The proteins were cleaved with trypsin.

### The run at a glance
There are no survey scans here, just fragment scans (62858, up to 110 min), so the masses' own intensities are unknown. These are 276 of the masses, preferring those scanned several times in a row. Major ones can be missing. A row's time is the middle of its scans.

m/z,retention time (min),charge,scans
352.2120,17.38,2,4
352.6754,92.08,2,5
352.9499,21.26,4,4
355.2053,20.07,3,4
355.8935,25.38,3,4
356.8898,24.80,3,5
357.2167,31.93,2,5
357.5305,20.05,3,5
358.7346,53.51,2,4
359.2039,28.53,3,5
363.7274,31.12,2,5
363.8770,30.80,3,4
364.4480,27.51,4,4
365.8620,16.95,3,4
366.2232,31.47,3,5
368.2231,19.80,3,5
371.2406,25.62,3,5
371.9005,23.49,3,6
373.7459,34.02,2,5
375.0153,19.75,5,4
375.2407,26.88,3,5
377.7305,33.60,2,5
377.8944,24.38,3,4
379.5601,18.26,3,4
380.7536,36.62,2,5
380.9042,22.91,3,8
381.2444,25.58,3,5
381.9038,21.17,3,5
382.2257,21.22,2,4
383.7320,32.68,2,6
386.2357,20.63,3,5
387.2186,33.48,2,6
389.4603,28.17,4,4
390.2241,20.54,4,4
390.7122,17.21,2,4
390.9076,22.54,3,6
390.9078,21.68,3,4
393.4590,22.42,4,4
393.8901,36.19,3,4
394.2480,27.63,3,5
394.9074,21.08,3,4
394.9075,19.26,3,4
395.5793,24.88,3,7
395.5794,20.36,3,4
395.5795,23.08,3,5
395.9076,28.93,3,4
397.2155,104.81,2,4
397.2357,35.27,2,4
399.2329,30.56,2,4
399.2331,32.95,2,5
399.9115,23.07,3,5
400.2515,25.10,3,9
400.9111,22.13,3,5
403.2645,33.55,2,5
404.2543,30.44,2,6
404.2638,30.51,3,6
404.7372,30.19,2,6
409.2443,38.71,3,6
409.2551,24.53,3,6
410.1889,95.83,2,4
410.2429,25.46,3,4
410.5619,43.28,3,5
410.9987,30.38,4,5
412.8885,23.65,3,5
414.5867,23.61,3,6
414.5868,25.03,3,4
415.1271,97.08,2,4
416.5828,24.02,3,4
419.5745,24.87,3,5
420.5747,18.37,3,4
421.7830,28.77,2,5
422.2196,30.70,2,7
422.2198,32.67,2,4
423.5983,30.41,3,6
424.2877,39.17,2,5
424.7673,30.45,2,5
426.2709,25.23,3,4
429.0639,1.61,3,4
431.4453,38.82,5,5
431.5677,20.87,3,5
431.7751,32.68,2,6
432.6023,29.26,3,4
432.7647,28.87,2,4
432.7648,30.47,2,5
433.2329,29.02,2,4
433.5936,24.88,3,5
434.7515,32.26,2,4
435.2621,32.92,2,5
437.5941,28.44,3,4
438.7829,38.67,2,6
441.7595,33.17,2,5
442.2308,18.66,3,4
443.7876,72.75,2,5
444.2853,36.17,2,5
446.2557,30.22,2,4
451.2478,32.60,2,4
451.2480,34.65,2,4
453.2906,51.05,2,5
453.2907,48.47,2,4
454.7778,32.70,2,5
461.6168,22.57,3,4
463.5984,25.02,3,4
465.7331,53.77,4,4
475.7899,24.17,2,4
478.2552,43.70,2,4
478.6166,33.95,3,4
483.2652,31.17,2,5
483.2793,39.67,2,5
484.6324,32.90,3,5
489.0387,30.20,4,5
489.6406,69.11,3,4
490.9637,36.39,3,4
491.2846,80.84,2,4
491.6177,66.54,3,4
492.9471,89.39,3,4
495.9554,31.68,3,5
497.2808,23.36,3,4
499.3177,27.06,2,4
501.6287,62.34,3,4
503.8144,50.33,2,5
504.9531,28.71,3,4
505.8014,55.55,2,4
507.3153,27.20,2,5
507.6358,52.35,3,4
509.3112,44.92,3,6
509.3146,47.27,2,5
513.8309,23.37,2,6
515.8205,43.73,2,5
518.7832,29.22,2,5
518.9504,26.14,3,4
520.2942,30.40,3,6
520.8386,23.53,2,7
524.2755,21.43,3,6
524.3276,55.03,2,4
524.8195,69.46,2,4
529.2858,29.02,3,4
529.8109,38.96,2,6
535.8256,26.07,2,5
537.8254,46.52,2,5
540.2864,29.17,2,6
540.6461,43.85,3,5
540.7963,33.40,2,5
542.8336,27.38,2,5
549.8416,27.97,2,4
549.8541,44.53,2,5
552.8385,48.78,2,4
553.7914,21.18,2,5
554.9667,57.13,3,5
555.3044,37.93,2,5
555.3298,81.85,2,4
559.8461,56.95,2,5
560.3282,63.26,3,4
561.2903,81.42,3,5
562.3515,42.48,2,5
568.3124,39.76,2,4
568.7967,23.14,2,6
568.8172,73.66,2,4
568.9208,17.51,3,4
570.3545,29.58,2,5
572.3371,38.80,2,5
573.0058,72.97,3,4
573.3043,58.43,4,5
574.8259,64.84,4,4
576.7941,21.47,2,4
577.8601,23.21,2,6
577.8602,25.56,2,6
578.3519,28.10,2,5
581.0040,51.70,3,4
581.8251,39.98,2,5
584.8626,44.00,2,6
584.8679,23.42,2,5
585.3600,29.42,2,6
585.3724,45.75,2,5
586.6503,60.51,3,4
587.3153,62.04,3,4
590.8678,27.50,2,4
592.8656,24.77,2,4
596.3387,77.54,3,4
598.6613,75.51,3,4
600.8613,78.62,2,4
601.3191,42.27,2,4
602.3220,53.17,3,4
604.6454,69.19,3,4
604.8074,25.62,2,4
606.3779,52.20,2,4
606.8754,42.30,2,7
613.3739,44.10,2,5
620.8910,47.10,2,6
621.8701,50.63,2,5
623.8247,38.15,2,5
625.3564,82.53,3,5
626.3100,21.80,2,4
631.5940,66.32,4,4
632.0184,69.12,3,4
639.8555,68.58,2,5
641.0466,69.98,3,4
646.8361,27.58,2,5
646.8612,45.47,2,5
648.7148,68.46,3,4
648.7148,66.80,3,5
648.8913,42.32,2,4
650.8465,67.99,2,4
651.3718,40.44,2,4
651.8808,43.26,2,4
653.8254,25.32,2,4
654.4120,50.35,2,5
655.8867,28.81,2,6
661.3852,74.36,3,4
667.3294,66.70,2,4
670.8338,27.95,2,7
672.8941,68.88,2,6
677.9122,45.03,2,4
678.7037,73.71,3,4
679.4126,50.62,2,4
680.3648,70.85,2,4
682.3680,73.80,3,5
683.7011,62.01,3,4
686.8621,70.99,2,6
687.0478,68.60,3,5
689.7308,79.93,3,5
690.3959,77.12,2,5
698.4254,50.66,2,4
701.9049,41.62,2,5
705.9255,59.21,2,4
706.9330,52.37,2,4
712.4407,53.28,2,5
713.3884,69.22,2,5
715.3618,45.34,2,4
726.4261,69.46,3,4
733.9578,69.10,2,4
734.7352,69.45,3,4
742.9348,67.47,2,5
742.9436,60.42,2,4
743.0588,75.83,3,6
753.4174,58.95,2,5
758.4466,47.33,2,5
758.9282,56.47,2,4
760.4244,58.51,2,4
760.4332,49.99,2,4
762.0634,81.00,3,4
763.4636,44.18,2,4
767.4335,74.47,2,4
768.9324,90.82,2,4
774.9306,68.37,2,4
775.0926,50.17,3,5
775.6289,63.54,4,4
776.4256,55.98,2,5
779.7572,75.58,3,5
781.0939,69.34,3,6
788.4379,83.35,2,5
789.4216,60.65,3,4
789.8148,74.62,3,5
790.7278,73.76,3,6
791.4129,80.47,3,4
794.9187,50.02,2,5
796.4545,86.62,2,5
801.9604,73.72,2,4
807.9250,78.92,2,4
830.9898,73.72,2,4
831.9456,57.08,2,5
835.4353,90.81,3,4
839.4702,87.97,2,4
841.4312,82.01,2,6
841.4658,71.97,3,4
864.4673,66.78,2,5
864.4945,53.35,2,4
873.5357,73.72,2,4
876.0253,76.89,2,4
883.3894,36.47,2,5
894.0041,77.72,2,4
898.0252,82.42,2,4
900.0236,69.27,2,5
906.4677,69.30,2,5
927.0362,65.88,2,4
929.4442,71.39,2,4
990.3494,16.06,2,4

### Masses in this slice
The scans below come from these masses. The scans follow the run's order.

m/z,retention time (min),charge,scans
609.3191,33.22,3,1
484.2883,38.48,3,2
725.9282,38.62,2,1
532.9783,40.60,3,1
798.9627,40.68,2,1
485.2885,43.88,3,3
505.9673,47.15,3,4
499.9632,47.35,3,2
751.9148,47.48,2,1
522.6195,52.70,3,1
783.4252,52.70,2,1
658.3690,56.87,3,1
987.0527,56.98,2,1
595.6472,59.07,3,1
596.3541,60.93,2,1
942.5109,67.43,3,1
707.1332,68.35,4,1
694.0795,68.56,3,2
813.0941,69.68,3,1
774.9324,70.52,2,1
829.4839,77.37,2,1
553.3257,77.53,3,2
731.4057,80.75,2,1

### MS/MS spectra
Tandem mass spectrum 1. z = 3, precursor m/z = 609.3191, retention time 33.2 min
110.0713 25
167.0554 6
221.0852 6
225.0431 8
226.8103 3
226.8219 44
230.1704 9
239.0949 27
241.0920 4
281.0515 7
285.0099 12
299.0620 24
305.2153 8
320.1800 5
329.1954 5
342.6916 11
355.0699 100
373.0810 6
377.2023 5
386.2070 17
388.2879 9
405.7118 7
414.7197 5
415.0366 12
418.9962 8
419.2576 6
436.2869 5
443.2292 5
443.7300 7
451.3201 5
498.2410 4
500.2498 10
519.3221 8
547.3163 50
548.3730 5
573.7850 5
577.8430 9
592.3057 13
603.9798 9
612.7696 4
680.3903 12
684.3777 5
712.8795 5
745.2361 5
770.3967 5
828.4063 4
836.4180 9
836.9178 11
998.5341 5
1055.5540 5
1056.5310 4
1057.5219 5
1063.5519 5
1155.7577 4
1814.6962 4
ID: (tmtpro)-GGQHSGGNFK(tmtpro)ND, firm, 99%
Labelled peaks:
110.0713  imm(H)
305.2153  intact tag
342.6916  b4++
377.2023  b5-H2O++
386.2070  b5++
405.7118  b6-H2O++
414.7197  b6++
419.2576  b2
443.2292  b7++
500.2498  b8++
519.3221  a3
547.3163  b3
573.7850  b9++
680.3903  y3
684.3777  b4
1055.5540  y7

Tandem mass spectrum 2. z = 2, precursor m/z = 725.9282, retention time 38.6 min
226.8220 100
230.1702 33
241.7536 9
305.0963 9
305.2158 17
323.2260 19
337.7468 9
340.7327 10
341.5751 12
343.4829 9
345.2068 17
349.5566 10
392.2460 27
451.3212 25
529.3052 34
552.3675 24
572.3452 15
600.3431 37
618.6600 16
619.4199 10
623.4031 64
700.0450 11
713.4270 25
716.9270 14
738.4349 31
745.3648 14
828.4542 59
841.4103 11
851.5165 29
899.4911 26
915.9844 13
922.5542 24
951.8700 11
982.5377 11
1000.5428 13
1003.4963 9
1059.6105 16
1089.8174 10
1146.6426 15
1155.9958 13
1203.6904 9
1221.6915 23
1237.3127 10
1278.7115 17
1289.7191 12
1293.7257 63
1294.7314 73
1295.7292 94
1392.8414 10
ID: (tmtpro)-SHIEGATK(tmtpro), good, 95%
Labelled peaks:
305.2158  intact tag
392.2460  b1
451.3212  y1
529.3052  b2
552.3675  y2
623.4031  y3
716.9270  precursor-H2O++
828.4542  b5
899.4911  b6
922.5542  y6
1000.5428  b7
1059.6105  y7

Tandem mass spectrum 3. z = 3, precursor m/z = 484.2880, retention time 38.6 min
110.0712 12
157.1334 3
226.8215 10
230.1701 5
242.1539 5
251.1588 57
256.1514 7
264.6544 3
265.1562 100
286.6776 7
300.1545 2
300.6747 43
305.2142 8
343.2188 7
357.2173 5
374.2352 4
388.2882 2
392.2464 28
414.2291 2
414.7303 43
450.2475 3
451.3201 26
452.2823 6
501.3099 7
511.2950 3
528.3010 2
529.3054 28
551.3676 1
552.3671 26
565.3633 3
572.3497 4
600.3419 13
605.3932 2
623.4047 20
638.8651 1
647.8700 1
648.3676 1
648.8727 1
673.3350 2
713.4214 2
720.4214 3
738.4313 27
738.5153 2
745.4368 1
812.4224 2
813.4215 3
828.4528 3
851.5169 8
Same neutral mass as scan 2, in a different charge state and at about the same time. Shared peaks include scan 2's b1, b2, b5, y1, y2 and y3.
ID: (tmtpro)-SHIEGATK(tmtpro), good, 95%
Labelled peaks:
110.0712  imm(H)
256.1514  b2-H2O++
265.1562  b2++
300.1545  internal IEG
305.2142  intact tag
392.2464  b1
414.7303  b5++
450.2475  b6++
451.3201  y1
501.3099  a2
511.2950  b2-H2O
529.3054  b2
552.3671  y2
605.3932  y3-H2O
623.4047  y3
828.4528  b5

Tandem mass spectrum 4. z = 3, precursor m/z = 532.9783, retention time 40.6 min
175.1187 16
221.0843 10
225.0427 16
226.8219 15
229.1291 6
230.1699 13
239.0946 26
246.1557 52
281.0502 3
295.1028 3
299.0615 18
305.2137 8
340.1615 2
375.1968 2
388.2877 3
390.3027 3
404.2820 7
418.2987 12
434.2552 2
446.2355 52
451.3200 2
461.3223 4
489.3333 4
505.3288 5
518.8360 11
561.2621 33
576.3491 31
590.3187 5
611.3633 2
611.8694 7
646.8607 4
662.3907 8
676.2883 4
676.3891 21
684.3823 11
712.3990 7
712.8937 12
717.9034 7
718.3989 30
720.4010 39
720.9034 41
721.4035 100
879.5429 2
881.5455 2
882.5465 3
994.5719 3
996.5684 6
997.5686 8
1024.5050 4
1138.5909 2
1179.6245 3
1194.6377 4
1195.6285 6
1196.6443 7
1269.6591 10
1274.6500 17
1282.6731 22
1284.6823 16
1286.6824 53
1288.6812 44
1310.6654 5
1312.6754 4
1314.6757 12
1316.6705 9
ID: (tmtpro)-LAK(tmtpro)DDAEAR, firm, 99%
Labelled peaks:
175.1187  y1
229.1291  y2-NH3
246.1557  y2
305.2137  intact tag
375.1968  y3
390.3027  a1
418.2987  b1
446.2355  y4
461.3223  b3++
489.3333  b2
518.8360  b4++
561.2621  y5
576.3491  b5++
590.3187  y8++
611.8694  b6++
676.2883  y6
676.3891  b7++
1179.6245  y8

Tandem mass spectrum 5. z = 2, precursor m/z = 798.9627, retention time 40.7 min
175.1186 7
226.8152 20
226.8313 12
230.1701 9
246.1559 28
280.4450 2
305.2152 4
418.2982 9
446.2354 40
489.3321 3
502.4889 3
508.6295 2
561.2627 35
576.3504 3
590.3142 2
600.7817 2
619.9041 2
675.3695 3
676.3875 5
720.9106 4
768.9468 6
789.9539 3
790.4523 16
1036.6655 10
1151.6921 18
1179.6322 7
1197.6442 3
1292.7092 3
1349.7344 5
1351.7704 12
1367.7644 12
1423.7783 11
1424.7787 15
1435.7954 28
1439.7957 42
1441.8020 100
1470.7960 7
The same neutral mass as scan 4, at another charge and at about the same time. Recurring here: scan 4's b5++, b7++, y1, y2, y4, y5, y8 and y8++.
ID: (tmtpro)-LAK(tmtpro)DDAEAR, firm, 99%
Labelled peaks:
175.1186  y1
246.1559  y2
305.2152  intact tag
418.2982  b1
446.2354  y4
489.3321  b2
561.2627  y5
576.3504  b5++
590.3142  y8++
676.3875  b7++
789.9539  precursor-H2O++
790.4523  precursor-NH3++
1036.6655  b4
1151.6921  b5
1179.6322  y8
1351.7704  b7

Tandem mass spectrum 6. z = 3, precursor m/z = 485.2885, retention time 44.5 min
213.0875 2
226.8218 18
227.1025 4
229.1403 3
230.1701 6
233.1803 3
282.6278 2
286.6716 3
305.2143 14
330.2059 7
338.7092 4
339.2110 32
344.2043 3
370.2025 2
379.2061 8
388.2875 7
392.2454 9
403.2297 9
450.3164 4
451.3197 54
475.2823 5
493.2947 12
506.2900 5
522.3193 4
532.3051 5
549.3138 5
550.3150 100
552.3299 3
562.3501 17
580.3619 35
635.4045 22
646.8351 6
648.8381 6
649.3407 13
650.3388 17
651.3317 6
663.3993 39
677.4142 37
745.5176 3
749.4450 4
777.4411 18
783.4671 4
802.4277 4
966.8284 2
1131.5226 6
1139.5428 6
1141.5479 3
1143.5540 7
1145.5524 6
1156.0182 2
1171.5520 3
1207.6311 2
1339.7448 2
ID: (tmtpro)-STGINPEK(tmtpro), firm, 99%
Labelled peaks:
227.1025  internal PE
305.2143  intact tag
330.2059  y3-H2O++
339.2110  y3++
392.2454  b1
451.3197  y1
475.2823  b2-H2O
493.2947  b2
522.3193  a3
532.3051  b3-H2O
550.3150  b3
562.3501  y2-H2O
580.3619  y2
635.4045  a4
663.3993  b4
677.4142  y3
749.4450  a5
777.4411  b5

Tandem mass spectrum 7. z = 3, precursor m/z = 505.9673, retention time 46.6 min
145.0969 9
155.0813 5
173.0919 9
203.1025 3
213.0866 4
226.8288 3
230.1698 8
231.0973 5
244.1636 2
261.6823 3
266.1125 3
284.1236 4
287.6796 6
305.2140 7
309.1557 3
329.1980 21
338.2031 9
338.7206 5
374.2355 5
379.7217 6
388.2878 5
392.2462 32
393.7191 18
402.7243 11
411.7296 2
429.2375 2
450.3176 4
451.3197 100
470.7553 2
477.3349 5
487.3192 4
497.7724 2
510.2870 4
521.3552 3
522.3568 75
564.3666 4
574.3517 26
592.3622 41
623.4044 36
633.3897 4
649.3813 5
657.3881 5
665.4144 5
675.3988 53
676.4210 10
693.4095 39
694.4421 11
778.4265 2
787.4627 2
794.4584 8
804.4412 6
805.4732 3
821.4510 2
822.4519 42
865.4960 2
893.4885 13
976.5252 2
ID: (tmtpro)-SLSTEATAK(tmtpro), firm, 99%
Labelled peaks:
145.0969  internal AT-CO
155.0813  internal AT-H2O
173.0919  internal AT
203.1025  internal TE-CO
213.0866  internal TE-H2O
231.0973  internal TE
261.6823  y2++
305.2140  intact tag
338.7206  y4-H2O++
392.2462  b1
451.3197  y1
477.3349  a2
487.3192  b2-H2O
497.7724  y7-NH3++
522.3568  y2
564.3666  a3
574.3517  b3-H2O
592.3622  b3
623.4044  y3
665.4144  a4
675.3988  b4-H2O
693.4095  b4
694.4421  y4
794.4584  a5
804.4412  b5-H2O
805.4732  y5-H2O
822.4519  b5
865.4960  a6
893.4885  b6
976.5252  b7-H2O

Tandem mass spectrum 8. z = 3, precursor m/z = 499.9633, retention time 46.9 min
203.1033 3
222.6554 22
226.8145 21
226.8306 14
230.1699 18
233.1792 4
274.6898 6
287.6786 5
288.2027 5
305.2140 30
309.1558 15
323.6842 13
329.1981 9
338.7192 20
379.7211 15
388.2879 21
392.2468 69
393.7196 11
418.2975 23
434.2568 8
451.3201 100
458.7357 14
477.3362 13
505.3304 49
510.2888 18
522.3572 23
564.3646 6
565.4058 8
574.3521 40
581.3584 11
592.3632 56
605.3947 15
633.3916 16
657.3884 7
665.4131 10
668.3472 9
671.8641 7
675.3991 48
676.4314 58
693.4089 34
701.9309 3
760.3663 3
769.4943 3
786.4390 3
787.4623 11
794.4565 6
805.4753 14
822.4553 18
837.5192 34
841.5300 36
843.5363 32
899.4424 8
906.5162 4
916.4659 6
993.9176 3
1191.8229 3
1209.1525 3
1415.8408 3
Compared with scan 7, this peptide measures about 18.01 Da lighter. The peaks in common include scan 7's b1, b3, b4, b5, y1 and y2. Moved by the same mass: scan 7's y3 to 605.3947, y4 to 676.4314.
ID: (tmtpro)-SLSTEAT(-h2o)AK(tmtpro), good, 90%
Labelled peaks:
305.2140  intact tag
338.7192  y4++
392.2468  b1
451.3201  y1
477.3362  a2
505.3304  b2
522.3572  y2
564.3646  a3
574.3521  b3-H2O
592.3632  b3
605.3947  y3
665.4131  a4
675.3991  b4-H2O
676.4314  y4
693.4089  b4
787.4623  y5-H2O
794.4565  a5
805.4753  y5
822.4553  b5
906.5162  y6

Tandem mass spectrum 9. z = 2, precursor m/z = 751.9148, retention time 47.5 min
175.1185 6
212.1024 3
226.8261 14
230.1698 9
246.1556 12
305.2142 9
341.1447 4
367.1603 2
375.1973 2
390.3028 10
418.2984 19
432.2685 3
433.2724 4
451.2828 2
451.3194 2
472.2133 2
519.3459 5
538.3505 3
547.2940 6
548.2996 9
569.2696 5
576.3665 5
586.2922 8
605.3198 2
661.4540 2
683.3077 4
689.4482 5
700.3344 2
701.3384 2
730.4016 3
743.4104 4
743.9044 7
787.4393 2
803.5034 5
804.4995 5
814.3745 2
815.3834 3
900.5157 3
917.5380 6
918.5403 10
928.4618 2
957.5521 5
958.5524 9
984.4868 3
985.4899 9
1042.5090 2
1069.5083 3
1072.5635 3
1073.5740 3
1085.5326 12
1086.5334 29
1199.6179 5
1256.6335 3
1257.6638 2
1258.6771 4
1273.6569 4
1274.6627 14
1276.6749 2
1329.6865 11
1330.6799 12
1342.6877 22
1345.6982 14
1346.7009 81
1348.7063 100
ID: (tmtpro)-ITGINNPNEAR, firm, 99%
Labelled peaks:
175.1185  y1
246.1556  y2
305.2142  intact tag
341.1447  internal PNE
375.1973  y3
390.3028  a1
418.2984  b1
472.2133  y4-NH3
519.3459  b2
569.2696  y5-NH3
576.3665  b3
586.2922  y5
661.4540  a4
683.3077  y6-NH3
689.4482  b4
700.3344  y6
743.4104  precursor-NH3++
814.3745  y7
900.5157  b6-NH3
917.5380  b6
984.4868  y9
1085.5326  y10
1257.6638  b9

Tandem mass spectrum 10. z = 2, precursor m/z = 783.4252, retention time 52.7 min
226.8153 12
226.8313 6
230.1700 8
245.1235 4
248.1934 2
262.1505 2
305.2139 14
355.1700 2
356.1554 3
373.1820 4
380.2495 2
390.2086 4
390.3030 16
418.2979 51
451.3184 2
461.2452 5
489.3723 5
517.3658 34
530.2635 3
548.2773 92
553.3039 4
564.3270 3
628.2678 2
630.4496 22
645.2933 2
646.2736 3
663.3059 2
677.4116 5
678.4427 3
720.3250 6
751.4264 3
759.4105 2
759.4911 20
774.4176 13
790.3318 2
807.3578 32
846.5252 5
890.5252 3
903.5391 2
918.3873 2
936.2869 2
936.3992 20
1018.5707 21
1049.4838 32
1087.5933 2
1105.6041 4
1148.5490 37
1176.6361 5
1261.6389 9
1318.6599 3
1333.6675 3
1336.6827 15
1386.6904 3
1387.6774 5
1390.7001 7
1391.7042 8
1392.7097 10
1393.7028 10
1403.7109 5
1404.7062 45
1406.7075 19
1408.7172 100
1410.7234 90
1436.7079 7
ID: (tmtpro)-LVIESGDSAQSR, firm, 99%
Labelled peaks:
245.1235  y2-NH3
262.1505  y2
305.2139  intact tag
373.1820  y3-NH3
390.2086  y3
390.3030  a1
418.2979  b1
461.2452  y4
489.3723  a2
517.3658  b2
530.2635  y5-H2O
548.2773  y5
630.4496  b3
645.2933  y6-H2O
646.2736  y6-NH3
663.3059  y6
720.3250  y7
759.4911  b4
774.4176  precursor-H2O++
790.3318  y8-NH3
807.3578  y8
846.5252  b5
903.5391  b6
918.3873  y9-H2O
936.3992  y9
1018.5707  b7
1049.4838  y10
1087.5933  b8-H2O
1105.6041  b8
1148.5490  y11
1176.6361  b9

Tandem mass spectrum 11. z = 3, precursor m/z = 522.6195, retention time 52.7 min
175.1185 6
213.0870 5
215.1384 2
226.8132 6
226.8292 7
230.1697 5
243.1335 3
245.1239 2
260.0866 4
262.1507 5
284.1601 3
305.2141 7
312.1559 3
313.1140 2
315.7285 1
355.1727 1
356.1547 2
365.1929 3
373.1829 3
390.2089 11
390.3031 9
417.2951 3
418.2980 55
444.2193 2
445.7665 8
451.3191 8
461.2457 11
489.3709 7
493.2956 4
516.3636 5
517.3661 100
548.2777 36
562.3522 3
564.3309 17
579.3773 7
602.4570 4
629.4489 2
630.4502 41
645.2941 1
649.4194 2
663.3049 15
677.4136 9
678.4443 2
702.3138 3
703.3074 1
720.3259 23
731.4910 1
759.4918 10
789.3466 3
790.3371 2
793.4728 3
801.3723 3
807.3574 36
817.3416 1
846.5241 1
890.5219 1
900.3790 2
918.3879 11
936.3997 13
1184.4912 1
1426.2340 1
Same neutral mass as scan 10, in a different charge state and at about the same time. Shared peaks include that scan's y2, y3, y4, y5, y6, y7, y8 and y9.
ID: (tmtpro)-LVIESGDSAQSR, firm, 99%
Labelled peaks:
175.1185  y1
215.1384  internal IE-CO
243.1335  internal IE
245.1239  y2-NH3
260.0866  internal SGD
262.1507  y2
305.2141  intact tag
373.1829  y3-NH3
390.2089  y3
390.3031  a1
418.2980  b1
444.2193  y4-NH3
461.2457  y4
489.3709  a2
517.3661  b2
548.2777  y5
602.4570  a3
630.4502  b3
645.2941  y6-H2O
663.3049  y6
702.3138  y7-H2O
720.3259  y7
759.4918  b4
789.3466  y8-H2O
790.3371  y8-NH3
807.3574  y8
846.5241  b5
918.3879  y9-H2O
936.3997  y9

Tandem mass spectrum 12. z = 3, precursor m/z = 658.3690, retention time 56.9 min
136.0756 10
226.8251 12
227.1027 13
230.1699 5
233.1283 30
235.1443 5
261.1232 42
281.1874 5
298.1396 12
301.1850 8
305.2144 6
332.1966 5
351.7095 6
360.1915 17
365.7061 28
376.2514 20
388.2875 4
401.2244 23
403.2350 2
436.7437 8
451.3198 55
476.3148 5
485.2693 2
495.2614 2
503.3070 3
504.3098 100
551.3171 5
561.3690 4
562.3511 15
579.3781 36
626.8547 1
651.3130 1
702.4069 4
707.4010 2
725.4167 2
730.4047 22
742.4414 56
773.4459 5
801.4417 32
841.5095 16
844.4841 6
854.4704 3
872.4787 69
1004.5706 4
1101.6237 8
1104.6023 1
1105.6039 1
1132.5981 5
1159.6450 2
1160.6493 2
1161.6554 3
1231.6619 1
ID: (tmtpro)-AQPEAAPYVYQK(tmtpro), firm, 99%
Labelled peaks:
136.0756  imm(Y)
227.1027  internal PE
233.1283  internal PY-CO
261.1232  internal PY
298.1396  internal PEA
305.2144  intact tag
360.1915  internal PYV
376.2514  b1
451.3198  y1
476.3148  a2
504.3098  b2
551.3171  y6++
561.3690  y2-H2O
562.3511  y2-NH3
579.3781  y2
651.3130  internal PYVYQ
702.4069  a4
725.4167  y3-NH3
730.4047  b4
742.4414  y3
773.4459  a5
801.4417  b5
841.5095  y4
844.4841  a6
854.4704  b6-H2O
872.4787  b6
1004.5706  y5
1101.6237  y6
1104.6023  a8
1105.6039  a8 isotope
1132.5981  b8
1231.6619  b9

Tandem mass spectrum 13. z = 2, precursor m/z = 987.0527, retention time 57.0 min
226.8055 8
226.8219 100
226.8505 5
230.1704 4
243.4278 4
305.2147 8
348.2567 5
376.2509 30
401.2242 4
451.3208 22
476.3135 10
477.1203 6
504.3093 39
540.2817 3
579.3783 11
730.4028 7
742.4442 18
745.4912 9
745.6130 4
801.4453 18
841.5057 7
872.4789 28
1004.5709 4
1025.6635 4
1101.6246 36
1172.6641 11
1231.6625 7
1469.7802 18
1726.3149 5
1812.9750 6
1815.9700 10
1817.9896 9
Same neutral mass as scan 12, in a different charge state and at about the same time. Shared peaks include scan 12's b6, b9, y1, y2, y3, y4, y5 and y6.
ID: (tmtpro)-AQPEAAPYVYQK(tmtpro), firm, 99%
Labelled peaks:
305.2147  intact tag
348.2567  a1
376.2509  b1
451.3208  y1
476.3135  a2
504.3093  b2
579.3783  y2
730.4028  b4
742.4442  y3
801.4453  b5
841.5057  y4
872.4789  b6
1004.5709  y5
1101.6246  y6
1172.6641  y7
1231.6625  b9
1469.7802  y10

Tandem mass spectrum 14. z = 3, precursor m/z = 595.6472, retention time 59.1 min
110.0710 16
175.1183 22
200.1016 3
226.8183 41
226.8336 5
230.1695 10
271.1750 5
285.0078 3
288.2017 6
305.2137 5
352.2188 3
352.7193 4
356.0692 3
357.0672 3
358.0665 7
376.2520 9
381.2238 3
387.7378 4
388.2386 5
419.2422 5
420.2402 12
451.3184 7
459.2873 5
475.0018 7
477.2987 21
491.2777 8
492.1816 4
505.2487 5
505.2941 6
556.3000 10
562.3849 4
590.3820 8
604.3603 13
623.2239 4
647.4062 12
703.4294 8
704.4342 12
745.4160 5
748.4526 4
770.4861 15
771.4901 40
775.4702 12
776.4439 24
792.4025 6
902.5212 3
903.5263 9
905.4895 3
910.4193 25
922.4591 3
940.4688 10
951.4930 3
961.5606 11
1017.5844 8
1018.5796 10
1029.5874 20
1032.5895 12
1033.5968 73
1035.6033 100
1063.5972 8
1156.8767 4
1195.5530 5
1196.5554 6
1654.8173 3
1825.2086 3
ID: (tmtpro)-ATLGEVGN(-nh3)AEHMLR, fair, 70%
Labelled peaks:
110.0710  imm(H)
175.1183  y1
271.1750  y2-NH3
288.2017  y2
305.2137  intact tag
376.2520  b1
419.2422  y3
459.2873  b2-H2O
477.2987  b2
505.2487  y9++
556.3000  y4
562.3849  a3
590.3820  b3
647.4062  b4
748.4526  a5
776.4439  b5
910.4193  y8
1195.5530  y11
1196.5554  y11 isotope

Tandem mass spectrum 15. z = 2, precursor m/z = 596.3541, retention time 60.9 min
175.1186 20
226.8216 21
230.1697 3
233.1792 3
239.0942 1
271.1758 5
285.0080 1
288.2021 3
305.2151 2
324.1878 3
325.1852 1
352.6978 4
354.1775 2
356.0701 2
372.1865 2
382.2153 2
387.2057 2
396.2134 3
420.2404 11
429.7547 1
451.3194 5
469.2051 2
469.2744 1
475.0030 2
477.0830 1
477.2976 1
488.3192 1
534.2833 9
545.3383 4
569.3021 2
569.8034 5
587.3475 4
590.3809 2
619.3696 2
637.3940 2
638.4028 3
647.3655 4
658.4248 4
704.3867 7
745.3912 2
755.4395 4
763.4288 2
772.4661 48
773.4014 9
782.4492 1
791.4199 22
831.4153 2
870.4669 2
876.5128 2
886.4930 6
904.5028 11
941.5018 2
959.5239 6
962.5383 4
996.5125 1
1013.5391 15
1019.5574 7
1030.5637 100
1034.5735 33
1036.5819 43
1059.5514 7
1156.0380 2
ID: (tmtpro)-DNLGSIIR, good, 95%
Labelled peaks:
175.1186  y1
271.1758  y2-NH3
288.2021  y2
305.2151  intact tag
372.1865  internal NLGS
420.2404  b1
488.3192  y4
534.2833  b2
545.3383  y5
587.3475  precursor-H2O++
619.3696  a3
647.3655  b3
658.4248  y6
704.3867  b4
755.4395  y7-NH3
763.4288  a5
772.4661  y7
791.4199  b5
876.5128  a6
886.4930  b6-H2O
904.5028  b6

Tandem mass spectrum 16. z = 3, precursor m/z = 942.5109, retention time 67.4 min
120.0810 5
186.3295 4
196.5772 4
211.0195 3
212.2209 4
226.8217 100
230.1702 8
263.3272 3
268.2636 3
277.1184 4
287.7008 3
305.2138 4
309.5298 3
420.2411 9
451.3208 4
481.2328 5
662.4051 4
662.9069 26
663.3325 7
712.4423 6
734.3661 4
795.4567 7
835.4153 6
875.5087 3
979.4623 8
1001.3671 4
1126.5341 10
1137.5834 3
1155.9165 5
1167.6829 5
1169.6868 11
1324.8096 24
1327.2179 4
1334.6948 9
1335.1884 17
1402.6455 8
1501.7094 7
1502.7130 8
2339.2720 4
ID: (tmtpro)-N(deam)GGEATSGFFEVPK(tmtpro)NETK(tmtpro), firm, 99%
Labelled peaks:
120.0810  imm(F)
305.2138  intact tag
420.2411  b1
451.3208  y1
662.9069  y6++
663.3325  b4
712.4423  y7++
734.3661  b5
795.4567  y4
835.4153  b6
979.4623  b8
1126.5341  b9
1137.5834  b16++
1324.8096  y6
1402.6455  b11
1501.7094  b12
1502.7130  b12 isotope

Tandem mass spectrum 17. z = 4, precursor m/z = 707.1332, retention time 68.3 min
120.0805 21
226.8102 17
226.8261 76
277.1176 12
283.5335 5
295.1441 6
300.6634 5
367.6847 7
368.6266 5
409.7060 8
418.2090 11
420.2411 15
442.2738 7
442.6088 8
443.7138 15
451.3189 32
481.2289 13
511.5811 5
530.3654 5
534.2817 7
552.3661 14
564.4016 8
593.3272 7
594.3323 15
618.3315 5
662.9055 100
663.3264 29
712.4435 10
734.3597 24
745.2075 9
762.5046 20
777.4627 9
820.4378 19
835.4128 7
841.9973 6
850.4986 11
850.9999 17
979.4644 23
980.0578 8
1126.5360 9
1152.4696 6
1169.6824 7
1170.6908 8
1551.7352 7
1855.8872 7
Same neutral mass as scan 16, in a different charge state. Recurring here: scan 16's b4, b5, b6, b8, b9, y1, y6++ and y7++.
ID: (tmtpro)-N(deam)GGEATSGFFEVPK(tmtpro)NETK(tmtpro), firm, 99%
Labelled peaks:
120.0805  imm(F)
277.1176  internal FE
295.1441  internal FF
420.2411  b1
442.2738  y6+++
442.6088  y6+++ isotope
451.3189  y1
530.3654  internal PK(tmtpro)
534.2817  b3
552.3661  y2
662.9055  y6++
663.3264  b4
712.4435  y7++
734.3597  b5
835.4128  b6
850.4986  y9++
850.9999  y9++ isotope
979.4644  b8
1126.5360  b9

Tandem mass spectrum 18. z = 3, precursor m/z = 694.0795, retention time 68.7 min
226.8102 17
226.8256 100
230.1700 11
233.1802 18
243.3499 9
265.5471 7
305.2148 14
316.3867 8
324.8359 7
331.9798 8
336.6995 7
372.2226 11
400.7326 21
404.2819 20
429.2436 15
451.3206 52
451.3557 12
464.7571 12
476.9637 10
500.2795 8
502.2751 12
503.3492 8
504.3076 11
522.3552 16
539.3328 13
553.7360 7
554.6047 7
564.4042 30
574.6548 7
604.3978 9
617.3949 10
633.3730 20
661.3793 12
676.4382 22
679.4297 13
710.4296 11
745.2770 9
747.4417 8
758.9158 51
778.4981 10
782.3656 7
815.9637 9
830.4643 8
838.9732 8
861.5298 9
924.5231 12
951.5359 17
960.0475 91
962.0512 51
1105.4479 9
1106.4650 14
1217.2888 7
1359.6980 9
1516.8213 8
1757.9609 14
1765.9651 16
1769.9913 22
ID: (tmtpro)-VQEADRVSLVDLK(tmtpro), firm, 99%
Labelled peaks:
305.2148  intact tag
404.2819  b1
451.3206  y1
502.2751  b6++
564.4042  y2
617.3949  y8++
661.3793  b3
679.4297  y3
710.4296  y10++
758.9158  b11++
778.4981  y4
830.4643  y12-NH3++
838.9732  y12++
1516.8213  b11

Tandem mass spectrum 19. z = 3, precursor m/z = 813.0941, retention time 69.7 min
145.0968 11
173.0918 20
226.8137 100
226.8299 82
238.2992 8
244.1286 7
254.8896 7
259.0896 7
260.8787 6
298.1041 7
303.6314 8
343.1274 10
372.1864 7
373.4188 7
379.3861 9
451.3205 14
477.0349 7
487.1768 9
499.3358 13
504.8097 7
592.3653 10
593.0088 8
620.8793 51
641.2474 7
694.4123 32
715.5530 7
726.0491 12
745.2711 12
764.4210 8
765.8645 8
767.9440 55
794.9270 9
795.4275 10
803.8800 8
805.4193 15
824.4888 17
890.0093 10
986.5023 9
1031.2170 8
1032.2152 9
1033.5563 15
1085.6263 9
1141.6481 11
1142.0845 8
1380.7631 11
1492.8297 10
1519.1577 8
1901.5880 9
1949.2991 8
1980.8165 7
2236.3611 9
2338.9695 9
ID: TAAQDGDMIFFGADNK(tmtpro)K(tmtpro), firm, 99%
Labelled peaks:
145.0968  a2
173.0918  b2
244.1286  b3
372.1864  b4
451.3205  y1
499.3358  y3++
592.3653  y5++
620.8793  y6++
641.2474  b7-H2O
694.4123  y7++
767.9440  y8++
824.4888  y9++
890.0093  y10++
1033.5563  y13++

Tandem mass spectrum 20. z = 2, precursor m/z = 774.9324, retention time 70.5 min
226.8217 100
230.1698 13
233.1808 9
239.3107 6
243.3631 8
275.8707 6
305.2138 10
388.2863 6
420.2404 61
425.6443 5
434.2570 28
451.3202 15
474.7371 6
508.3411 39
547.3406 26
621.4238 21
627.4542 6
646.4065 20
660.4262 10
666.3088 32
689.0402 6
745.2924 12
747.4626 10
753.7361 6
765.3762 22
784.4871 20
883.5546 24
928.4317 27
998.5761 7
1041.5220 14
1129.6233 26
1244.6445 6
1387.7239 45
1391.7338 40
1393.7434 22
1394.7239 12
ID: (tmtpro)-N(deam)MDVYLGK(tmtpro), firm, 99%
Labelled peaks:
305.2138  intact tag
420.2404  b1
451.3202  y1
508.3411  y2
621.4238  y3
666.3088  b3
765.3762  b4
784.4871  y4
883.5546  y5
928.4317  b5
998.5761  y6
1041.5220  b6
1129.6233  y7

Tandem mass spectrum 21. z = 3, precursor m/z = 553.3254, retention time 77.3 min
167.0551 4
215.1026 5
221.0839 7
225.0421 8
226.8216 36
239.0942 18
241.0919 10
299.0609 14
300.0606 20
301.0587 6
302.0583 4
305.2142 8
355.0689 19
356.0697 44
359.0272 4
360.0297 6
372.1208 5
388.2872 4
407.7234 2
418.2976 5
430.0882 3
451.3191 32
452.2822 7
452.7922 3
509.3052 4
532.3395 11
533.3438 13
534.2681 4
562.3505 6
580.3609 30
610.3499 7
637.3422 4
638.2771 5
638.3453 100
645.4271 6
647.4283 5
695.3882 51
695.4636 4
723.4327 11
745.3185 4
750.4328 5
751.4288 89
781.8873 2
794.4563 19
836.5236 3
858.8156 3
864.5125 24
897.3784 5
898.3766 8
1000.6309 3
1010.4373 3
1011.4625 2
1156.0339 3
ID: (tmtpro)-FGEIIVDEK(tmtpro), firm, 99%
Labelled peaks:
215.1026  internal VD
305.2142  intact tag
451.3191  y1
452.2822  b1
509.3052  b2
562.3505  y2-H2O
580.3609  y2
610.3499  a3
638.3453  b3
695.3882  y3
723.4327  a4
751.4288  b4
794.4563  y4
836.5236  a5
864.5125  b5

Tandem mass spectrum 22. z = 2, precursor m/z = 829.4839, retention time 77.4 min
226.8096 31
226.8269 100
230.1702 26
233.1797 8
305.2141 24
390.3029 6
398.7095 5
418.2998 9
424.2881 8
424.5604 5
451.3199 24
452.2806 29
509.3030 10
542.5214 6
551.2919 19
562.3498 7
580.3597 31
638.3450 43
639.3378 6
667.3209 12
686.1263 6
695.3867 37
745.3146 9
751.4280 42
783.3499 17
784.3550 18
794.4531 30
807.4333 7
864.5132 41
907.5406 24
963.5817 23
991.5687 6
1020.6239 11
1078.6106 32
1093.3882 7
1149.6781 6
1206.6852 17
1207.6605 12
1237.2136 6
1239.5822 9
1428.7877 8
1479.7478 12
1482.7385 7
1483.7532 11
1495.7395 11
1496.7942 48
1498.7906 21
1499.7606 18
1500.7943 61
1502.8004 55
The same neutral mass as scan 21, in a different charge state and at about the same time. Shared peaks include scan 21's b2, b3, b4, b5, y1, y2, y3 and y4.
ID: (tmtpro)-FGEIIVDEK(tmtpro), firm, 99%
Labelled peaks:
305.2141  intact tag
424.2881  a1
451.3199  y1
452.2806  b1
509.3030  b2
562.3498  y2-H2O
580.3597  y2
638.3450  b3
695.3867  y3
751.4280  b4
794.4531  y4
864.5132  b5
907.5406  y5
963.5817  b6
1020.6239  y6
1078.6106  b7
1149.6781  y7
1206.6852  y8
1207.6605  b8

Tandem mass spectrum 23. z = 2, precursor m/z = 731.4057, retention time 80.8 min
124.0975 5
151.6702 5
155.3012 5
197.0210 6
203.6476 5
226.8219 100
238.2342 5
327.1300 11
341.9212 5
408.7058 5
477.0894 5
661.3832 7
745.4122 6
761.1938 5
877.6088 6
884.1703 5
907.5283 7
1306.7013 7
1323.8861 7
ID: no peptide assigned

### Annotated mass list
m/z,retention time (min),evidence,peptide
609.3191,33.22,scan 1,(tmtpro)-GGQHSGGNFK(tmtpro)ND
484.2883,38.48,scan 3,(tmtpro)-SHIEGATK(tmtpro)
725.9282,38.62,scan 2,(tmtpro)-SHIEGATK(tmtpro)
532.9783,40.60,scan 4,(tmtpro)-LAK(tmtpro)DDAEAR
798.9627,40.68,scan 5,(tmtpro)-LAK(tmtpro)DDAEAR
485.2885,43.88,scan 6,(tmtpro)-STGINPEK(tmtpro)
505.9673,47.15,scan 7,(tmtpro)-SLSTEATAK(tmtpro)
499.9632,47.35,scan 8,(tmtpro)-SLSTEAT(-h2o)AK(tmtpro)
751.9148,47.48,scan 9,(tmtpro)-ITGINNPNEAR
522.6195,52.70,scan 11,(tmtpro)-LVIESGDSAQSR
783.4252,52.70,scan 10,(tmtpro)-LVIESGDSAQSR
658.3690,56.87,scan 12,(tmtpro)-AQPEAAPYVYQK(tmtpro)
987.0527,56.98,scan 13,(tmtpro)-AQPEAAPYVYQK(tmtpro)
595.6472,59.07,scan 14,(tmtpro)-ATLGEVGN(-nh3)AEHMLR (uncertain)
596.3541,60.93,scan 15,(tmtpro)-DNLGSIIR
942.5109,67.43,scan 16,(tmtpro)-N(deam)GGEATSGFFEVPK(tmtpro)NETK(tmtpro)
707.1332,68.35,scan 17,(tmtpro)-N(deam)GGEATSGFFEVPK(tmtpro)NETK(tmtpro)
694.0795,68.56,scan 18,(tmtpro)-VQEADRVSLVDLK(tmtpro)
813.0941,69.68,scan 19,TAAQDGDMIFFGADNK(tmtpro)K(tmtpro)
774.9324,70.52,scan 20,(tmtpro)-N(deam)MDVYLGK(tmtpro)
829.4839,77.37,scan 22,(tmtpro)-FGEIIVDEK(tmtpro)
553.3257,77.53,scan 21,(tmtpro)-FGEIIVDEK(tmtpro)
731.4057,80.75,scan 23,unlabelled